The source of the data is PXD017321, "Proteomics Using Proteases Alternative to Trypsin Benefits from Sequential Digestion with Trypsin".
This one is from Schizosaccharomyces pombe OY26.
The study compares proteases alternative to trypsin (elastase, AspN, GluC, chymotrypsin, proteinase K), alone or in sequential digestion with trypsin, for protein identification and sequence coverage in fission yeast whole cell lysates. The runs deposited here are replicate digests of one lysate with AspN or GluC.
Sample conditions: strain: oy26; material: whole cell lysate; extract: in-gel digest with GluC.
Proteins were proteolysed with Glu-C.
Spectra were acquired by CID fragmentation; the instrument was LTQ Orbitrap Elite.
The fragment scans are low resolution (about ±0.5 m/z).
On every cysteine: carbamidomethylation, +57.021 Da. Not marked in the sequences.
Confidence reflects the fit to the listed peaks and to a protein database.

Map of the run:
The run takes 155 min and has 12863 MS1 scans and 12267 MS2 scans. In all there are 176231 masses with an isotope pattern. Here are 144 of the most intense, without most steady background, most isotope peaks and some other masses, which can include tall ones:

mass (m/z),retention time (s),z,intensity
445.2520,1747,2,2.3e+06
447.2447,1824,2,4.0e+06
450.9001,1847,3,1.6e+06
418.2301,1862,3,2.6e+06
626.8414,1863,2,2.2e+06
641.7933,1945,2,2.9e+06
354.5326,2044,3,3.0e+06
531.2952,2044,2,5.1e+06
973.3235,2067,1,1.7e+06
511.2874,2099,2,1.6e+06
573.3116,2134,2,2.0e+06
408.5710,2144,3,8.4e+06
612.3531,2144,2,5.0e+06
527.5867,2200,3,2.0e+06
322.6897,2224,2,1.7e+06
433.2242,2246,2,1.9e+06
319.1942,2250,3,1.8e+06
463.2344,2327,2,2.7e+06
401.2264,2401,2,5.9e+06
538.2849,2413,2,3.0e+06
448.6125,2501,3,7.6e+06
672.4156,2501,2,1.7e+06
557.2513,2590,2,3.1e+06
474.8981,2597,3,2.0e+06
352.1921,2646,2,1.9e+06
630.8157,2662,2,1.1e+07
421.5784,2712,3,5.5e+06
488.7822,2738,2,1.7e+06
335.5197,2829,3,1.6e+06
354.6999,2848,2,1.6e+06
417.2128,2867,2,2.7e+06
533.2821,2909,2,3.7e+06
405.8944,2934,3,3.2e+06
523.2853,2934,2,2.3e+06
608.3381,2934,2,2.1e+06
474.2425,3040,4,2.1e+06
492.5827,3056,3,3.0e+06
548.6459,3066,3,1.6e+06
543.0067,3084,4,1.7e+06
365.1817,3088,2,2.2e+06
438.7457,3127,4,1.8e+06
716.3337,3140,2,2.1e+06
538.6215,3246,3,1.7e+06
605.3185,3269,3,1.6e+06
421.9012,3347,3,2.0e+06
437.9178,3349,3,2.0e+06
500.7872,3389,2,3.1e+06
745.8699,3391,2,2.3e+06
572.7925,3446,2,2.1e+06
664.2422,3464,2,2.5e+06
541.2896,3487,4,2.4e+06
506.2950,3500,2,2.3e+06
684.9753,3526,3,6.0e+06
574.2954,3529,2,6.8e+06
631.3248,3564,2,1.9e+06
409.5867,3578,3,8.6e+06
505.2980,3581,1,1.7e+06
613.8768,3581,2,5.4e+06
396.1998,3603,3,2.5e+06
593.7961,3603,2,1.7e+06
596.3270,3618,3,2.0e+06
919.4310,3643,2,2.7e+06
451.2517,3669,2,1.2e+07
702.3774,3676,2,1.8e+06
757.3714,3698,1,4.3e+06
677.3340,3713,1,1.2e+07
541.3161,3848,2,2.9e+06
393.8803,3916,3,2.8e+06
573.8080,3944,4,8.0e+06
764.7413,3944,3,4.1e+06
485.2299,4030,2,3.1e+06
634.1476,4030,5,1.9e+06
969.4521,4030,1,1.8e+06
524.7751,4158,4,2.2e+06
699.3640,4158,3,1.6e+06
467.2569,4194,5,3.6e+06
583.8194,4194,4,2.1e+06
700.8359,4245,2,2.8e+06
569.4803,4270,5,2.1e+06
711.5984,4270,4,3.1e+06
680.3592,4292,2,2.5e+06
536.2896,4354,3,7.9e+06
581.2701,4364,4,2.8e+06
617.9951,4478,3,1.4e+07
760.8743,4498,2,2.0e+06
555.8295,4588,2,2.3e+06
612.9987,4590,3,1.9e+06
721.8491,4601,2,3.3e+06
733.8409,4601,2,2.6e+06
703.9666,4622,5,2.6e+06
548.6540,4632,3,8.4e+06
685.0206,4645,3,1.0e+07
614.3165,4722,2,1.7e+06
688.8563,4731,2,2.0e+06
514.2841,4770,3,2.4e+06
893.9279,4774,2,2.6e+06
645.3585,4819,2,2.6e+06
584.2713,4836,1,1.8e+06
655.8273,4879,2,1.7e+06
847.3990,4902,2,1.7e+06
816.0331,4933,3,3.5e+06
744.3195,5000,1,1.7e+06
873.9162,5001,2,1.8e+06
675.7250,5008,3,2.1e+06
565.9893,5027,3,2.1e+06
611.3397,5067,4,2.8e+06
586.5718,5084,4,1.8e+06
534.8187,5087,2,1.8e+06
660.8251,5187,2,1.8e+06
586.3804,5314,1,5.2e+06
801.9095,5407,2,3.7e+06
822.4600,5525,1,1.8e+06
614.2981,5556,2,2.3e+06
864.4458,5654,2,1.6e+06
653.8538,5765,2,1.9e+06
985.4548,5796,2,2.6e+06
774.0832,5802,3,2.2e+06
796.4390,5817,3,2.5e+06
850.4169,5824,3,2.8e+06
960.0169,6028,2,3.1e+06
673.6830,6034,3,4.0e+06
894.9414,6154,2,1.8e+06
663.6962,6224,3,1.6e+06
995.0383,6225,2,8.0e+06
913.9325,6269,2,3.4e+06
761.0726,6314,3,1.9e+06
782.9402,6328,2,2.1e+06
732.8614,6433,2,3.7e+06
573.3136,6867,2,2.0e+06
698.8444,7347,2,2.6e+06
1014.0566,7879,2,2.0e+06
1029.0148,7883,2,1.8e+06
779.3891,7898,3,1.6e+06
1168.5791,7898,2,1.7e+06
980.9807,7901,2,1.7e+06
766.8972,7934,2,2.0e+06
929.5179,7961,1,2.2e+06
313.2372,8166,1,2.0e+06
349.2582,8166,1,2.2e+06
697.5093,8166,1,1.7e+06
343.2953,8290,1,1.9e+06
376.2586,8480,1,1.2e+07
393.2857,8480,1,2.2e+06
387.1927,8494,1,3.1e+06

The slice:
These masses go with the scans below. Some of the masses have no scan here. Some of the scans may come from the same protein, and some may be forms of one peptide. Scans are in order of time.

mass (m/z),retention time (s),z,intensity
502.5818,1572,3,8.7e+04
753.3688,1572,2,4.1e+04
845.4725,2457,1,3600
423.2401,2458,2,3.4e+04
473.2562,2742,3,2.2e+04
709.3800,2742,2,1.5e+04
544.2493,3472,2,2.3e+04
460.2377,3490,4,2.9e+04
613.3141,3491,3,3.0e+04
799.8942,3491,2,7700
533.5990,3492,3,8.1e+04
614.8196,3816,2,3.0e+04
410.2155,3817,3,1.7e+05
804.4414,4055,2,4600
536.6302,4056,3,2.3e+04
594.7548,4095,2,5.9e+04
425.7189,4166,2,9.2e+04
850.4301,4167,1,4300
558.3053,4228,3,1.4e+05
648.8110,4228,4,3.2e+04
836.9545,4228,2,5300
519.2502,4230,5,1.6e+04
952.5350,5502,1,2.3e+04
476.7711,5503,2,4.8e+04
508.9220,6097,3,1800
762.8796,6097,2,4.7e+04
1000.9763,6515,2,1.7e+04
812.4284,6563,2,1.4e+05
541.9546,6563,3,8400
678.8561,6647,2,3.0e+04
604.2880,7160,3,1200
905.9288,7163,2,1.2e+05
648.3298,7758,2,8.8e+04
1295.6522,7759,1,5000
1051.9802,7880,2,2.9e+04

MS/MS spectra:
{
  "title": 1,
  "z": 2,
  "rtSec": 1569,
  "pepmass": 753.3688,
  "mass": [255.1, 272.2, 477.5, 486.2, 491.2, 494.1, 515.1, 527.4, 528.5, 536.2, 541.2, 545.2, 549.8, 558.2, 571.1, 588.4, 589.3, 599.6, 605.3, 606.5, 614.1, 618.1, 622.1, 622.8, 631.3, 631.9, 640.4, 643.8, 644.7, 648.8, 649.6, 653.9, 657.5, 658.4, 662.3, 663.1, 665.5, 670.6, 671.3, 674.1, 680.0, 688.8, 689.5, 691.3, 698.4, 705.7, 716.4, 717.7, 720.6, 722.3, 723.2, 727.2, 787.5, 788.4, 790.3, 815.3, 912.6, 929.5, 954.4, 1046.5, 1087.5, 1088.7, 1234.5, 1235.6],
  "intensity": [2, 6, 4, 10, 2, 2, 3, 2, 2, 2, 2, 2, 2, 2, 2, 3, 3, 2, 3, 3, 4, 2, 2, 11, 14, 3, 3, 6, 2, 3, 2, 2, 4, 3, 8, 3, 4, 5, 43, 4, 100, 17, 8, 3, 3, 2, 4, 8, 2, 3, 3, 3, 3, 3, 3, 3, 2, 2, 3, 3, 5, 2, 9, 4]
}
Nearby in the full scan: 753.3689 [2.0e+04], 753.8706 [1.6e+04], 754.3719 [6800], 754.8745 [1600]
Assignment: RDSTKQVRGSQDE (0.99)
From: Putative glycine--tRNA ligase (grs1, Q10179)
Peak assignments:
b2-17 255.1
b2 272.2
b8^2+ 486.2
b5-17 571.1
b5 588.4
b11^2+ 622.8
b12^2+ 680.0
y6 691.3
b6-18 698.4
b6 716.4
a7 787.5
y7 790.3
b7 815.3
b8-17 954.4
y9 1046.5
y11 1234.5
y11 iso1 1235.6

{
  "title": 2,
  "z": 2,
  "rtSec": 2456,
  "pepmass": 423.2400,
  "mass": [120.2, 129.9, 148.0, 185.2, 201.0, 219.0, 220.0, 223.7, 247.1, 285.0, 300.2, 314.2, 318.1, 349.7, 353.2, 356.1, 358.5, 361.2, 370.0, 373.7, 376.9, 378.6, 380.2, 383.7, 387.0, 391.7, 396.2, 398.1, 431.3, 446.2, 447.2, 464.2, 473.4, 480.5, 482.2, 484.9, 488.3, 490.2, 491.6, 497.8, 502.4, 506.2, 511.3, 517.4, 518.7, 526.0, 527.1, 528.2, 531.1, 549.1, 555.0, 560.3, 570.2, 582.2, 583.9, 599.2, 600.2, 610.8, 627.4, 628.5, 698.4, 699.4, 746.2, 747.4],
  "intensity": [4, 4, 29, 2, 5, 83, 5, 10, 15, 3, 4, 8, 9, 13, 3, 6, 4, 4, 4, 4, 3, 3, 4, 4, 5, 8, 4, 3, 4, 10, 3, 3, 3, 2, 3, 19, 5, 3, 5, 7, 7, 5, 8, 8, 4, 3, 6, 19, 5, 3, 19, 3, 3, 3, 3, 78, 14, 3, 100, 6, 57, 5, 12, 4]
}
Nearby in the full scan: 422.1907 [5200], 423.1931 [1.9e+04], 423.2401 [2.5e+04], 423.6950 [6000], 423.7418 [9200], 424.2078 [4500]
Assignment: KSAQLVAE (0.99)
From: Putative glycine--tRNA ligase (grs1, Q10179)
Peak assignments:
y1-18 129.9
y1 148.0
y2-18 201.0
y2 219.0
y3 318.1
b7^2+ 349.7
b4-17 398.1
b5-17 511.3
b5 528.2
b6 627.4
b6 iso1 628.5
b7 698.4

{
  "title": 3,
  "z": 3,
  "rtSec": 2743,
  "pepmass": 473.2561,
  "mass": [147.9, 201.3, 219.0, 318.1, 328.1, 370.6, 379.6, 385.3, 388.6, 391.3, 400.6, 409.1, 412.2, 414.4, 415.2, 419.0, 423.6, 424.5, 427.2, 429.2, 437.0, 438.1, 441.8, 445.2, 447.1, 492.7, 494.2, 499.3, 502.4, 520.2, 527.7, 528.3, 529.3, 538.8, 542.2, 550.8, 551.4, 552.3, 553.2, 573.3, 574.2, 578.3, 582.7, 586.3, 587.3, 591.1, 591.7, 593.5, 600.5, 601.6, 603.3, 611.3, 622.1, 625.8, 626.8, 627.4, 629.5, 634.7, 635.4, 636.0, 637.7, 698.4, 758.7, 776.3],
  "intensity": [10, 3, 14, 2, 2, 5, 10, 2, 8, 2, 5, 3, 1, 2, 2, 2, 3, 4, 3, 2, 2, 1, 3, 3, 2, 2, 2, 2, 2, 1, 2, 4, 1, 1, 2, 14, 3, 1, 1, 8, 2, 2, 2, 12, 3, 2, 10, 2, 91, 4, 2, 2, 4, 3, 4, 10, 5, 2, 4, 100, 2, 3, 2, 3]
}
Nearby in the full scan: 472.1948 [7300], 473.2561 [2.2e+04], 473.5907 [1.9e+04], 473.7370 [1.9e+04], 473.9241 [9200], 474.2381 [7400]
Compared with scan 2, this peptide measures about 572.28 Da heavier. Shared peaks include scan 2's y1, y2 and y3. Moved by the same mass, divided by the ion's charge: scan 2's b7^2+ to 636.0 (b12^2+ here).
Assignment: SEKVEKSAQLVAE (0.99)
From: Putative glycine--tRNA ligase (grs1, Q10179)
Peak assignments:
y1 147.9
y2 219.0
y3 318.1
b3-17 328.1
b9^2+ 494.2
b10^2+ 550.8
b5 573.3
b5 iso1 574.2
b11-17^2+ or b11-18^2+ 591.7
b11^2+ 600.5
b12^2+ 636.0

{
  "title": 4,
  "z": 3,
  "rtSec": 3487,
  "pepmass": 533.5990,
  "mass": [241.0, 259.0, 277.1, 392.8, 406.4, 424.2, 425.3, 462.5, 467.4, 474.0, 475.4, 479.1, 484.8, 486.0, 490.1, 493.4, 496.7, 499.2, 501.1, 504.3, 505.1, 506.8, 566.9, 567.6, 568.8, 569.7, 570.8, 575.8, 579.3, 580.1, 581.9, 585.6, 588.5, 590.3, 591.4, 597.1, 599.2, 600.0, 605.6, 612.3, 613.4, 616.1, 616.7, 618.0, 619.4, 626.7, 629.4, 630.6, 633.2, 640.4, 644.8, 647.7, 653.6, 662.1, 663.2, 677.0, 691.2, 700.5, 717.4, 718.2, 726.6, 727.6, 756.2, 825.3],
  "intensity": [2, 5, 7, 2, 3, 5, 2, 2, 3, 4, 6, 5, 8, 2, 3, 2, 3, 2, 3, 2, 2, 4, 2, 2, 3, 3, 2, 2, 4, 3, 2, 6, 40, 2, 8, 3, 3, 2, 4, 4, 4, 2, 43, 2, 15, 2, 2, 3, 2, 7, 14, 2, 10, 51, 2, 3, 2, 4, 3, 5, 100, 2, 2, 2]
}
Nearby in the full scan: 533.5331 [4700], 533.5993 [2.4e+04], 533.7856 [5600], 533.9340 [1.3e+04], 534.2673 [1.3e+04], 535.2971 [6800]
Assignment: VSKAAAFDRTQFEE (0.90)
From: Putative glycine--tRNA ligase (grs1, Q10179)
Peak assignments:
y2 277.1
y3 424.2
b13^3+ 484.8
b11^2+ 588.5
b12^2+ 662.1
b13^2+ 726.6

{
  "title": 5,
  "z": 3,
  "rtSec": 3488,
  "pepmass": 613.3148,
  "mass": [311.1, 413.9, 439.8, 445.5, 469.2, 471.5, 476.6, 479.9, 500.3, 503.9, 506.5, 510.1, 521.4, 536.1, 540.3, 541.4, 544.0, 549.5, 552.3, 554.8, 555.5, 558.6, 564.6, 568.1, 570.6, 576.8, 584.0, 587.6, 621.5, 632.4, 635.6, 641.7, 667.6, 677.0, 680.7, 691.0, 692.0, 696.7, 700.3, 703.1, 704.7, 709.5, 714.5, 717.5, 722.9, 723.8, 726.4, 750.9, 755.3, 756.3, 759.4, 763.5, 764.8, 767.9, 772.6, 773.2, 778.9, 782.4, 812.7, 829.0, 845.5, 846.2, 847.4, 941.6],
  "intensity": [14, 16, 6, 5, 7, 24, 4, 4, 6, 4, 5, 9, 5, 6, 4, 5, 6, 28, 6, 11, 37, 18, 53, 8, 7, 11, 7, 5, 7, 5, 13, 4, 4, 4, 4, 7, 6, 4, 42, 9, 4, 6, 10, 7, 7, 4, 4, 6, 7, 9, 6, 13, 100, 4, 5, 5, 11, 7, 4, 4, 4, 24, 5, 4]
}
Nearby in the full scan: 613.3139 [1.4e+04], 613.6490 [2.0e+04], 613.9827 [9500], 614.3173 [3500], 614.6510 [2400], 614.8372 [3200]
Assignment: IRATRLDDKTVEEYE (0.99)
From: Putative glycine--tRNA ligase (grs1, Q10179)
Peak assignments:
y2 311.1
b7^2+ 413.9
b8^2+ 471.5
b13^3+ 510.1
y9-18^2+ 555.5
y9^2+ or b14^3+ 564.6
b10-18^2+ 576.8
b11^2+ 635.6
b12^2+ 700.3
b13^2+ 764.8
b14^2+ 846.2
b8 941.6

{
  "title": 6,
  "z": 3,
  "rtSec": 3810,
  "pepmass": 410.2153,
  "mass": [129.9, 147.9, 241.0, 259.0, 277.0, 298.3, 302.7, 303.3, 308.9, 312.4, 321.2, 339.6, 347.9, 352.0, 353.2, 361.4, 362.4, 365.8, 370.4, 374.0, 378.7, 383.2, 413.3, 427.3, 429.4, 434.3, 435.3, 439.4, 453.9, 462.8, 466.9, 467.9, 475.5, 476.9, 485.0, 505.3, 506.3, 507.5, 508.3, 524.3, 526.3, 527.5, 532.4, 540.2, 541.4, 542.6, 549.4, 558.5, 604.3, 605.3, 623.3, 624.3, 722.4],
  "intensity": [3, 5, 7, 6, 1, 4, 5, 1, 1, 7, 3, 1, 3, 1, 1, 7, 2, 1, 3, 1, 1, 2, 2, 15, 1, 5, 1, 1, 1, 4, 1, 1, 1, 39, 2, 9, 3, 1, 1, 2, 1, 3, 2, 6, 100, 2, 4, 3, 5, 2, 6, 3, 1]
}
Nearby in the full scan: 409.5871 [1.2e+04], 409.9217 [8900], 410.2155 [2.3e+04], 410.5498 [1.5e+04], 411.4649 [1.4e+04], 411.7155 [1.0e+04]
Assignment: IFRADHLVEE (0.95)
From: Putative glycine--tRNA ligase (grs1, Q10179)
Peak assignments:
y1 147.9
y2-18 259.0
b7^2+ 427.3
b8^2+ 476.9
y8^2+ 485.0
b9^2+ 541.4
y9^2+ 558.5

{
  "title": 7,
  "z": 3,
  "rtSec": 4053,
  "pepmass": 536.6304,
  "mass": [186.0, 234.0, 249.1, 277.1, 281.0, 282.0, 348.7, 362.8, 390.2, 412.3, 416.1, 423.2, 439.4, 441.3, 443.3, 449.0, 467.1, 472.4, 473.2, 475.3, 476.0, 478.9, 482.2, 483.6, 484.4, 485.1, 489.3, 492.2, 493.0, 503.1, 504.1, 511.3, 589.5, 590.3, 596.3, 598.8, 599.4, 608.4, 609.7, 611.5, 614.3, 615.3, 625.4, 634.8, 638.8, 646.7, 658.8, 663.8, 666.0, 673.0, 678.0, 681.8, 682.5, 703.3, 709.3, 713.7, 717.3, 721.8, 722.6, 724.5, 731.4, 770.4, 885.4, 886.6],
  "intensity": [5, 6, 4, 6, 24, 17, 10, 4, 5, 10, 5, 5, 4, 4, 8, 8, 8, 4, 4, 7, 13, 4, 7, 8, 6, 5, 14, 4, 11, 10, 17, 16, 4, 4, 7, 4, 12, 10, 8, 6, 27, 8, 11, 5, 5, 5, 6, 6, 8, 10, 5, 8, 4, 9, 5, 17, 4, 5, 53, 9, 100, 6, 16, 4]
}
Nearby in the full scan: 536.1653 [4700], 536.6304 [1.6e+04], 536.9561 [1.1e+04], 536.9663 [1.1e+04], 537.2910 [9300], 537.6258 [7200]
Assignment: GKIIVNVNGVEHTVE (0.99)
From: Putative glycine--tRNA ligase (grs1, Q10179)
Peak assignments:
b7^2+ 362.8
b4 412.3
y9^2+ 492.2
b5 511.3
y5-18 596.3
b6-17 608.4
y5 614.3
y5 iso1 615.3
b6 625.4
b13^2+ 681.8
b7 724.5
b14^2+ 731.4
y7 770.4

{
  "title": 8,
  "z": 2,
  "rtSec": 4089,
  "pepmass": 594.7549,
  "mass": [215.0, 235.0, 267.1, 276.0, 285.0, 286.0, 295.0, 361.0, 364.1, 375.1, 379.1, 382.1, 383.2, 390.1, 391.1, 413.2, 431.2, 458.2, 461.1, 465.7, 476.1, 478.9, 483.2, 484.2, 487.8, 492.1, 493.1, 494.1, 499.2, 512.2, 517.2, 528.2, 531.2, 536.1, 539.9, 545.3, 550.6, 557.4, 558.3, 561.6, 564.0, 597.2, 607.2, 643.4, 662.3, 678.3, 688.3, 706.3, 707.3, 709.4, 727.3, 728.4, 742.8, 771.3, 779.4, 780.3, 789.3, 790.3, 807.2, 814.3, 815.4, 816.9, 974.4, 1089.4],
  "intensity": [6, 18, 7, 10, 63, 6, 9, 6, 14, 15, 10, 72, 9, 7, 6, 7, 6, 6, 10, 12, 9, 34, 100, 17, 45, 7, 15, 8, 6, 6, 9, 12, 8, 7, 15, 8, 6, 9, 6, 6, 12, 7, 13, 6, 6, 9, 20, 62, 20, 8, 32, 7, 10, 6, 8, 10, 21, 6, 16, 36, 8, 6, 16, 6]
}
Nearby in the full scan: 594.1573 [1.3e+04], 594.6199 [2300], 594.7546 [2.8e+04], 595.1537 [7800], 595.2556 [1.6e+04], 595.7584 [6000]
Assignment: VDCSMLTPHE (0.99)
From: Putative glycine--tRNA ligase (grs1, Q10179)
Peak assignments:
b2 215.0
y2-18 267.1
y2 285.0
y3-18 or y6^2+ 364.1
b3 375.1
y3 382.1
y3 iso1 383.2
y8-18^2+ 478.9
y4 483.2
y4 iso1 484.2
y8^2+ 487.8
y9-18^2+ 536.1
y9^2+ 545.3
a6 678.3
b6-18 688.3
b6 706.3
b6 iso1 707.3
y6-18 709.4
y6 727.3
y6 iso1 728.4
a7 779.4
b7-18 789.3
b7 807.2
y7 814.3
y7 iso1 815.4
y8 974.4
y9 1089.4

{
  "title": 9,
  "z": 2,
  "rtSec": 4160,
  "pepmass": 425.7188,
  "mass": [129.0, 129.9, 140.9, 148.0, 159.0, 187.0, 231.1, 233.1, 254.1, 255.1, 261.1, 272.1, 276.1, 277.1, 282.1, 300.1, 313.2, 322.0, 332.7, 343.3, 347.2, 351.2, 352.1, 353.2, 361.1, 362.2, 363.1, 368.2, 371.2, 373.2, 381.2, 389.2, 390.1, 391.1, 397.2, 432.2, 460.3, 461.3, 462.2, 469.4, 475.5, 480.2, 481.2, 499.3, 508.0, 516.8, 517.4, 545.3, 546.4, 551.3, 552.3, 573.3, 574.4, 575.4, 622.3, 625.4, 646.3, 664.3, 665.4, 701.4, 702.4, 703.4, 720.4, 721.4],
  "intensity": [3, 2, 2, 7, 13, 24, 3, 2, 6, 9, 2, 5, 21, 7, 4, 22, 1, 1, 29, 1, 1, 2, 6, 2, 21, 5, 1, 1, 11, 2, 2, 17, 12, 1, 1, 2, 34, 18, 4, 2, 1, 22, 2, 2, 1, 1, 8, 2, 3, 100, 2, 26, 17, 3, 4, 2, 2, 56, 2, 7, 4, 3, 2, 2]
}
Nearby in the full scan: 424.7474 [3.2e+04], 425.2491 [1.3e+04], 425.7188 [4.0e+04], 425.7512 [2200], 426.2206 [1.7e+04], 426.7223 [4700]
Assignment: DALAKFGE (0.99)
From: Putative glycine--tRNA ligase (grs1, Q10179)
Peak assignments:
y1 148.0
a2 159.0
b2 187.0
a3 272.1
y5^2+ 276.1
b3-18 282.1
b3 300.1
y6^2+ 332.7
y3 352.1
b4 371.2
y4 480.2
b5 499.3
y5 551.3
y5 iso1 552.3
y6 664.3
y6 iso1 665.4

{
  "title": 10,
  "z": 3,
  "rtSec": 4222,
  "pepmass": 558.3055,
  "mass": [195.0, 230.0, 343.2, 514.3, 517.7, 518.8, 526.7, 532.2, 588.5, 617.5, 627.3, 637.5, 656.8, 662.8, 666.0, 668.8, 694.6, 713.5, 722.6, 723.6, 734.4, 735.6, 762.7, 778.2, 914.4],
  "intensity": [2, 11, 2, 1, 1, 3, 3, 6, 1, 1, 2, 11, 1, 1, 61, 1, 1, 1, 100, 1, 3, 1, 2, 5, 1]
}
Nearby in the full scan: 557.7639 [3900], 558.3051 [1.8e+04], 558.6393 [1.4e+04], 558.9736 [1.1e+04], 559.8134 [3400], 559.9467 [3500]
Assignment: TQIGPSGGLKGYLRPE (0.90)
From: Putative glycine--tRNA ligase (grs1, Q10179)
Peak assignments:
b2 230.0
y15-18^3+ 518.8
y12^2+ 637.5
y13^2+ 666.0
y14^2+ 722.6
y6 734.4
y15-17^2+ 778.2

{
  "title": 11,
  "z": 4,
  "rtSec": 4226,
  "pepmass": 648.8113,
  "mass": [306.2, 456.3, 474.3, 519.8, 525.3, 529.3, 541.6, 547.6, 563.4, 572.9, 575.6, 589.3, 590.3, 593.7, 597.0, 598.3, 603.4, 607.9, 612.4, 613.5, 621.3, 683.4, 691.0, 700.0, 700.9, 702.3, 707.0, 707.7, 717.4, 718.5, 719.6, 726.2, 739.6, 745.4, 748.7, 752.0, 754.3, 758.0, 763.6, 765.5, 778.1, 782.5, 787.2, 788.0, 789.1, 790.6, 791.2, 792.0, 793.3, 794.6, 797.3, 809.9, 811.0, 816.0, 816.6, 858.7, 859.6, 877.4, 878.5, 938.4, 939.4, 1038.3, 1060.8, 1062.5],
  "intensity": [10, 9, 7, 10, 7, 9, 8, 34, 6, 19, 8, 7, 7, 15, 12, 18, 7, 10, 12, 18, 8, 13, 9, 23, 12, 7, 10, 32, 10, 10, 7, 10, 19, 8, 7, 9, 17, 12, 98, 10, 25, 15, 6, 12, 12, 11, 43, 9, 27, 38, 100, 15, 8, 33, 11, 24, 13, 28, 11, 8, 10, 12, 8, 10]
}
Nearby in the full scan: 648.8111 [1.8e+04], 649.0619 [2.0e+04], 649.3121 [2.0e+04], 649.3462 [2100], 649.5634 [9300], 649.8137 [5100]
Assignment: VLKTSGHVDKFADWMCKDPATGE (0.99)
From: Putative glycine--tRNA ligase (grs1, Q10179)
Peak assignments:
y3 306.2
y5-18 456.3
y5 474.3
b5 529.3
y6 589.3
y12^2+ or b13-18^2+ 691.0
b13^2+ 700.0
y7 717.4
b14^2+ 793.3
b22^3+ 816.0
b15^2+ 858.7
y8 877.4
y8 iso1 878.5
b16^2+ 938.4

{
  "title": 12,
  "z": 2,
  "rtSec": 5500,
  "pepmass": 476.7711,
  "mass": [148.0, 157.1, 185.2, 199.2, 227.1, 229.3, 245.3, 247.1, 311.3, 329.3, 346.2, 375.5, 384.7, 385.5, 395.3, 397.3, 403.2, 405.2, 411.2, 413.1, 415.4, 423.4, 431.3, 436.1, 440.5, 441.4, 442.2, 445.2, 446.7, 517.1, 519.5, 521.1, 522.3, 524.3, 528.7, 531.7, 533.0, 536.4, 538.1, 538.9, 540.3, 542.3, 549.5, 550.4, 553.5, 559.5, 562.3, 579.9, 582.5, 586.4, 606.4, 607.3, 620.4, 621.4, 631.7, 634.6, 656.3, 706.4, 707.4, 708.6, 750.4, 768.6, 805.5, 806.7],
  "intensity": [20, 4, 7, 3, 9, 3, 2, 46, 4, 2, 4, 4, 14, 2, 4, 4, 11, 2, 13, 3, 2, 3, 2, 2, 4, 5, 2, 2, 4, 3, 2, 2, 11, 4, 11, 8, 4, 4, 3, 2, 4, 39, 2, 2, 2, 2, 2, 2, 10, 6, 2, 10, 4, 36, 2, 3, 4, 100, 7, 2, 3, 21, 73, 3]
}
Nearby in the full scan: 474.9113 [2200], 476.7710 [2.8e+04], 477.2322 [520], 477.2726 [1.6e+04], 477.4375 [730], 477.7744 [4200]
Assignment: ALPEPVVVE (0.99)
From: Putative glycine--tRNA ligase (grs1, Q10179)
Peak assignments:
y1 148.0
a2 157.1
b2 185.2
y2 247.1
y3 346.2
b4 411.2
y4 445.2
y5-18 524.3
y5 542.3
b6 607.3
b7 706.4
b7 iso1 707.4
y7-18 750.4
b8 805.5

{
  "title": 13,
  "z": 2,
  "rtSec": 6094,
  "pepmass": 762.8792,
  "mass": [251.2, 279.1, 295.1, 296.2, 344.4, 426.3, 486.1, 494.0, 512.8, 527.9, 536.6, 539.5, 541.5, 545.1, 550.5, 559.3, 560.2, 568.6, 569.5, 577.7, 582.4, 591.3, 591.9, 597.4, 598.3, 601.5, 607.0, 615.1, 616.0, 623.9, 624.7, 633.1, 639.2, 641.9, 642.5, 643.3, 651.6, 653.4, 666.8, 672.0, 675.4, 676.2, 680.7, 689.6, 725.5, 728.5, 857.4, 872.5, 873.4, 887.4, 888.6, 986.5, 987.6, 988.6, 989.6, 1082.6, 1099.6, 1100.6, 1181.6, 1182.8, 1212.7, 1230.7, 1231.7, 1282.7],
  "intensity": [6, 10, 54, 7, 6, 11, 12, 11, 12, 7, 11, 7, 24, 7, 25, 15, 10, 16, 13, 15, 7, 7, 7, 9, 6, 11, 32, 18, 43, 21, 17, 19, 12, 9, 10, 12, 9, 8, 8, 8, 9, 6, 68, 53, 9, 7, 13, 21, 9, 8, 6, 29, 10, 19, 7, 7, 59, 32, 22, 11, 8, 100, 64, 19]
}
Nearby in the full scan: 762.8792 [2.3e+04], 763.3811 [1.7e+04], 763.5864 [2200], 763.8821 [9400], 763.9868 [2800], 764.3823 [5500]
Assignment: LETPRQFNLMFE (0.99)
From: Putative glycine--tRNA ligase (grs1, Q10179)
Peak assignments:
y2 295.1
b3 344.4
y3 426.3
b8^2+ 494.0
y4 539.5
b9^2+ 550.5
y9-18^2+ 582.4
y9^2+ 591.3
b5 597.4
b10^2+ 616.0
y10^2+ 641.9
y5 653.4
b11^2+ 689.6
b6 725.5
b7 872.5
b7 iso1 873.4
b8 986.5
b8 iso1 987.6
b9-17 1082.6
b9 1099.6
b9 iso1 1100.6
y9 1181.6
y9 iso1 1182.8
b10-18 1212.7
b10 1230.7
b10 iso1 1231.7
y10 1282.7

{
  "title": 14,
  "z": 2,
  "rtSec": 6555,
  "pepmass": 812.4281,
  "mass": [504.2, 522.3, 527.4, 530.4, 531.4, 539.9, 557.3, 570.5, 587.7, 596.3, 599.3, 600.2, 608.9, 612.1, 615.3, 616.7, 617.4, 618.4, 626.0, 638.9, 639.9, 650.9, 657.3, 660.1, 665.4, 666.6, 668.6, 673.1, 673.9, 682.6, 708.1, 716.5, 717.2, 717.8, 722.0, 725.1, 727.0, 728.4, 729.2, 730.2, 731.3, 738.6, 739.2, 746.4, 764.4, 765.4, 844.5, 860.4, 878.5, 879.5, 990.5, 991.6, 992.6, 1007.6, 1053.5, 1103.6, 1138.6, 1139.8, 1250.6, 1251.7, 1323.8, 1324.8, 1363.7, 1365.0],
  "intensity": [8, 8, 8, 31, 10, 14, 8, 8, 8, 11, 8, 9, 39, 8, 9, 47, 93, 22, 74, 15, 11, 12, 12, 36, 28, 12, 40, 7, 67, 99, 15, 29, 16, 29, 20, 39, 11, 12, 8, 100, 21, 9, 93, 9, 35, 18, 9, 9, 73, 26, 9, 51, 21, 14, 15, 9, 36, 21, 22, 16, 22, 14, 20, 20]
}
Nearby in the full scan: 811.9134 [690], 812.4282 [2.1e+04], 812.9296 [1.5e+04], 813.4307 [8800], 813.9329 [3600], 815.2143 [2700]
Assignment: TAQGQFLNFSRLLE (0.99)
From: Putative glycine--tRNA ligase (grs1, Q10179)
Peak assignments:
y4 530.4
y4 iso1 531.4
b6-18 615.3
y5 617.4
y5 iso1 618.4
b11^2+ 626.0
b12^2+ 682.6
b7-18 728.4
b13^2+ 739.2
b7 746.4
y6 764.4
y6 iso1 765.4
b8 860.4
y7 878.5
y7 iso1 879.5
b9-17 990.5
y8 991.6
y8 iso1 992.6
b9 1007.6
y9 1138.6
y9 iso1 1139.8
b11 1250.6
b11 iso1 1251.7
y11 1323.8
y11 iso1 1324.8
b12 1363.7

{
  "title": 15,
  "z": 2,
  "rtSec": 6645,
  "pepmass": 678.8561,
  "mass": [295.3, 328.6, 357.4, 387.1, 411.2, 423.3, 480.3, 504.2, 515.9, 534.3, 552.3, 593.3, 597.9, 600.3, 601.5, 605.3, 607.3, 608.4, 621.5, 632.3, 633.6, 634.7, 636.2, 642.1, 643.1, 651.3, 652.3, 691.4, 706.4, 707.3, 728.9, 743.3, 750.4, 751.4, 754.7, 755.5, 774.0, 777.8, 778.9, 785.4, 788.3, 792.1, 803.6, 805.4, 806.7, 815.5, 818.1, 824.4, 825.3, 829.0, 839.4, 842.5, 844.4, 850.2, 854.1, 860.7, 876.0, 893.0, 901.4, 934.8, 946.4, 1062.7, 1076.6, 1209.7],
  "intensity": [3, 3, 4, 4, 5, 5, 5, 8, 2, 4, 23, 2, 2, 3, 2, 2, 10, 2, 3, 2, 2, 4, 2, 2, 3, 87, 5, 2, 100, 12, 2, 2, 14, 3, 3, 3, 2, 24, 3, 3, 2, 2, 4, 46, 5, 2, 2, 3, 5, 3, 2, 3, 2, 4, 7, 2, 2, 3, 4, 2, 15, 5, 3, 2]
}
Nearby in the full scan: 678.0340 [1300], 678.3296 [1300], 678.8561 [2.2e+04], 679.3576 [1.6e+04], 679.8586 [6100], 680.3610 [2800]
Compared with scan 12, the neutral mass is about 404.17 Da heavier. The peaks in common include that scan's b4, b6, b7 and b8. Moved by the same mass: scan 12's y1 to 552.3 (y4 here), y2 to 651.3 (y5 here), y3 to 750.4 (y6 here), y5 to 946.4 (y8 here).
Assignment: ALPEPVVVEQFE (0.99)
From: Putative glycine--tRNA ligase (grs1, Q10179)
Peak assignments:
y2 295.3
b4 411.2
y3 423.3
a5 480.3
y4-18 534.3
y4 552.3
b6 607.3
b6 iso1 608.4
y5 651.3
y5 iso1 652.3
b7 706.4
b7 iso1 707.3
y6 750.4
y6 iso1 751.4
b8 805.4
y8 946.4
b10 1062.7
b11 1209.7

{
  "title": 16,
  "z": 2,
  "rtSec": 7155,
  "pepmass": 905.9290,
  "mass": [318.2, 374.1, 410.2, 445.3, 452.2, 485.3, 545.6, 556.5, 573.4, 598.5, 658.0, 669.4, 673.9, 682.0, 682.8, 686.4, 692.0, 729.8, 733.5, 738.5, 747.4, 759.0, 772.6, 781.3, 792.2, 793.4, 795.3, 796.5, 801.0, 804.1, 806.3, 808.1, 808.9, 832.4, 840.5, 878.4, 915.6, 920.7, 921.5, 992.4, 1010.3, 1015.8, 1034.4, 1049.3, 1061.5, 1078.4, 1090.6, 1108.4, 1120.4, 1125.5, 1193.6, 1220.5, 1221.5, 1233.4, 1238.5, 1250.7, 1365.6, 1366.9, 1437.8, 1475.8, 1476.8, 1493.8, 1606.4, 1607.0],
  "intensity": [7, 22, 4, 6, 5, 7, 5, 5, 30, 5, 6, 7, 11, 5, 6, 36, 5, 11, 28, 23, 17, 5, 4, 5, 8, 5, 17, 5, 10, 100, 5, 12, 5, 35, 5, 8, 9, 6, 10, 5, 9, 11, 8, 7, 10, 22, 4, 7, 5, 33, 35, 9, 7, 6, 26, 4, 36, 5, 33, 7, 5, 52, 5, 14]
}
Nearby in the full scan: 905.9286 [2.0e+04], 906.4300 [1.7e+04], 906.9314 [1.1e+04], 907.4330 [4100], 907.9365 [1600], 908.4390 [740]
Assignment: FILAQIDNYDGDQLGE (0.99)
From: Putative glycine--tRNA ligase (grs1, Q10179)
Peak assignments:
y3 318.2
b3 374.1
b4 445.3
b5-17 556.5
b5 573.4
b6-17 669.4
b6 686.4
y7 733.5
y8-18 878.4
b8 915.6
y9-18 992.4
y9 1010.3
b9-17 1061.5
b9 1078.4
y10-17 1108.4
y10 1125.5
b10 1193.6
y11-18 1220.5
y11 1238.5
b11 1250.7
b12 1365.6
y13 1437.8
b13-18 1475.8
b13 1493.8
b14 1607.0

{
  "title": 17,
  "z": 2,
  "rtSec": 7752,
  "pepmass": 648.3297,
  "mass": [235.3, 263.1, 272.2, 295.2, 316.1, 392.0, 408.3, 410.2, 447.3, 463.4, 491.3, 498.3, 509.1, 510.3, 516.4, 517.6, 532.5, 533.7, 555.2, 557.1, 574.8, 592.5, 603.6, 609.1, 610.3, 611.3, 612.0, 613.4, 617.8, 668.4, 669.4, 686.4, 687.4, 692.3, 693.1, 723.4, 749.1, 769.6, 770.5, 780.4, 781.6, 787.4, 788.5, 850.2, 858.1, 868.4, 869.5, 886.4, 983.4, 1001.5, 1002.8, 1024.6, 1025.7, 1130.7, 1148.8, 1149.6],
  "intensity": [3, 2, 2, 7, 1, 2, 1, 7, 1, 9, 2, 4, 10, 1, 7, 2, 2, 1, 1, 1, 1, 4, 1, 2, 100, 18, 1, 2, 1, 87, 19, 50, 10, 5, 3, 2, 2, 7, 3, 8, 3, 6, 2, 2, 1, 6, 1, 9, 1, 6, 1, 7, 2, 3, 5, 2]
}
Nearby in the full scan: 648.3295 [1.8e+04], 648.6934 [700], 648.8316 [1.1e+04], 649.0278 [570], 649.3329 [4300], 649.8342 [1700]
Assignment: LGTPFGLTVDFE (0.99)
From: Putative glycine--tRNA ligase (grs1, Q10179)
Peak assignments:
y2 295.2
y3-18 392.0
y3 410.2
b5-18 498.3
y4 509.1
b5 516.4
y5 610.3
y5 iso1 611.3
b7-18 668.4
b7-18 iso1 669.4
b7 686.4
b7 iso1 687.4
y6 723.4
b8-18 769.6
b8-18 iso1 770.5
y7 780.4
b8 787.4
b8 iso1 788.5
b9-18 868.4
b9-18 iso1 869.5
b9 886.4
b10 1001.5
y9 1024.6
y9 iso1 1025.7
b11-18 1130.7
b11 1148.8
b11 iso1 1149.6

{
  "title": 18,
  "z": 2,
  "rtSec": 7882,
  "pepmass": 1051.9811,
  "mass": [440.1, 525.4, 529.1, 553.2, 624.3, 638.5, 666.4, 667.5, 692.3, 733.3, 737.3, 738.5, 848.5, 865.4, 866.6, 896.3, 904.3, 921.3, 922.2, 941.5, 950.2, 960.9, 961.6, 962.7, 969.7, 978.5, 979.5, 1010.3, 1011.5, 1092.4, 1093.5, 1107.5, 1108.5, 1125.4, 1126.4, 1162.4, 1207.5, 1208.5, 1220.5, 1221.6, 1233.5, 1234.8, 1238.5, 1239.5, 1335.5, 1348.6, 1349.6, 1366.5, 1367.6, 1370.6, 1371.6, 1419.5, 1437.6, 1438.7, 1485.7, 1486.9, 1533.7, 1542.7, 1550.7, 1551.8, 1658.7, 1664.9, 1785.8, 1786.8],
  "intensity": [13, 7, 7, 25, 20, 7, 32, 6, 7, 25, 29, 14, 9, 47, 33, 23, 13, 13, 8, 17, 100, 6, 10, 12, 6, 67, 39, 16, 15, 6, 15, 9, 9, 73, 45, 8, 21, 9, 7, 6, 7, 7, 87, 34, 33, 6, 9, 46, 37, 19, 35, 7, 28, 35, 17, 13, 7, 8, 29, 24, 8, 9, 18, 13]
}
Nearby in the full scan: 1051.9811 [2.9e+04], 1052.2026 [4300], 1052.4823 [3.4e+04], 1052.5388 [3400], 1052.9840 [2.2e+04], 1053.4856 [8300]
Against scan 16, this peptide measures about 292.10 Da heavier. Shared peaks include scan 16's y7, y9, y10, y11 and y13. Shifted by that mass: that scan's b3 to 666.4 (b5 here), b4 to 737.3 (b6 here), b5 to 865.4 (b7 here), b6 to 978.5 (b8 here), b8 to 1207.5 (b10 here).
Assignment: YEFILAQIDNYDGDQLGE (0.99)
From: Putative glycine--tRNA ligase (grs1, Q10179)
Peak assignments:
b3 440.1
b4 553.2
a5 638.5
b5 666.4
b5 iso1 667.5
y7 733.3
b6 737.3
b6 iso1 738.5
b7-17 848.5
b7 865.4
b7 iso1 866.6
y8 896.3
b8 978.5
b8 iso1 979.5
y9 1010.3
b9 1093.5
y10-18 1107.5
y10-17 1108.5
y10 1125.4
y10 iso1 1126.4
b10 1207.5
b10 iso1 1208.5
y11-18 1220.5
y11-18 iso1 1221.6
y11 1238.5
y11 iso1 1239.5
y12-18 1348.6
y12 1366.5
y12 iso1 1367.6
b11 1370.6
y13-18 1419.5
y13 1437.6
b12 1485.7
b12 iso1 1486.9
y14-17 1533.7
b13 1542.7
y14 1550.7
y14 iso1 1551.8
b15 1785.8
b15 iso1 1786.8

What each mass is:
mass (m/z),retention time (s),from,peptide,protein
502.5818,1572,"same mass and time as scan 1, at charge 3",RDSTKQVRGSQDE,grs1
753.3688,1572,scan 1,RDSTKQVRGSQDE,grs1
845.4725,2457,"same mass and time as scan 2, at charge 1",KSAQLVAE,grs1
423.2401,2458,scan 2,KSAQLVAE,grs1
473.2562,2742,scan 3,SEKVEKSAQLVAE,grs1
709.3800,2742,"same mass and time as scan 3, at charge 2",SEKVEKSAQLVAE,grs1
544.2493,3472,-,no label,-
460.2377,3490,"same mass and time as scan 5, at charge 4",IRATRLDDKTVEEYE,grs1
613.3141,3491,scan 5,IRATRLDDKTVEEYE,grs1
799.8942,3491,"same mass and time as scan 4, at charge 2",VSKAAAFDRTQFEE,grs1
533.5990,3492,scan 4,VSKAAAFDRTQFEE,grs1
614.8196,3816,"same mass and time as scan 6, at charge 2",IFRADHLVEE,grs1
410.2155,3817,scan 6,IFRADHLVEE,grs1
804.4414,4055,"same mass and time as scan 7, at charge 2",GKIIVNVNGVEHTVE,grs1
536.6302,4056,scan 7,GKIIVNVNGVEHTVE,grs1
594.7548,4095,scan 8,VDCSMLTPHE,grs1
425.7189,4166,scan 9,DALAKFGE,grs1
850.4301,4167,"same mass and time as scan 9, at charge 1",DALAKFGE,grs1
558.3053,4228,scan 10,TQIGPSGGLKGYLRPE,grs1
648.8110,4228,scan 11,VLKTSGHVDKFADWMCKDPATGE,grs1
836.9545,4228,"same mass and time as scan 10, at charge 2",TQIGPSGGLKGYLRPE,grs1
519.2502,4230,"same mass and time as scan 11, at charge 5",VLKTSGHVDKFADWMCKDPATGE,grs1
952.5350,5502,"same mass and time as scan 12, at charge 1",ALPEPVVVE,grs1
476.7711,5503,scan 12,ALPEPVVVE,grs1
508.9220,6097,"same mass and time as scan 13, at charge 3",LETPRQFNLMFE,grs1
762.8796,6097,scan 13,LETPRQFNLMFE,grs1
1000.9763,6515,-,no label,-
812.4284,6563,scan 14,TAQGQFLNFSRLLE,grs1
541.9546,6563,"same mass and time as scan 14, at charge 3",TAQGQFLNFSRLLE,grs1
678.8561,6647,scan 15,ALPEPVVVEQFE,grs1
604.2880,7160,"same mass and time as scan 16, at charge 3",FILAQIDNYDGDQLGE,grs1
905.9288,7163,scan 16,FILAQIDNYDGDQLGE,grs1
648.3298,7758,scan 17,LGTPFGLTVDFE,grs1
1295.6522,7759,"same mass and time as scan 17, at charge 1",LGTPFGLTVDFE,grs1
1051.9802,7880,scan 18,YEFILAQIDNYDGDQLGE,grs1

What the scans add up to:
- Scans 1, 2, 3, 4, 5, 6, 7, 8, 9, 10, 11, 12, 13, 14, 15, 16, 17 and 18: 18 peptides of Putative glycine--tRNA ligase (grs1, Q10179). These scans cover residues 4-17, 69-111, 148-178, 194-235, 408-419, 448-475, 587-598, 610-622 and 639-646 of its 652 residues.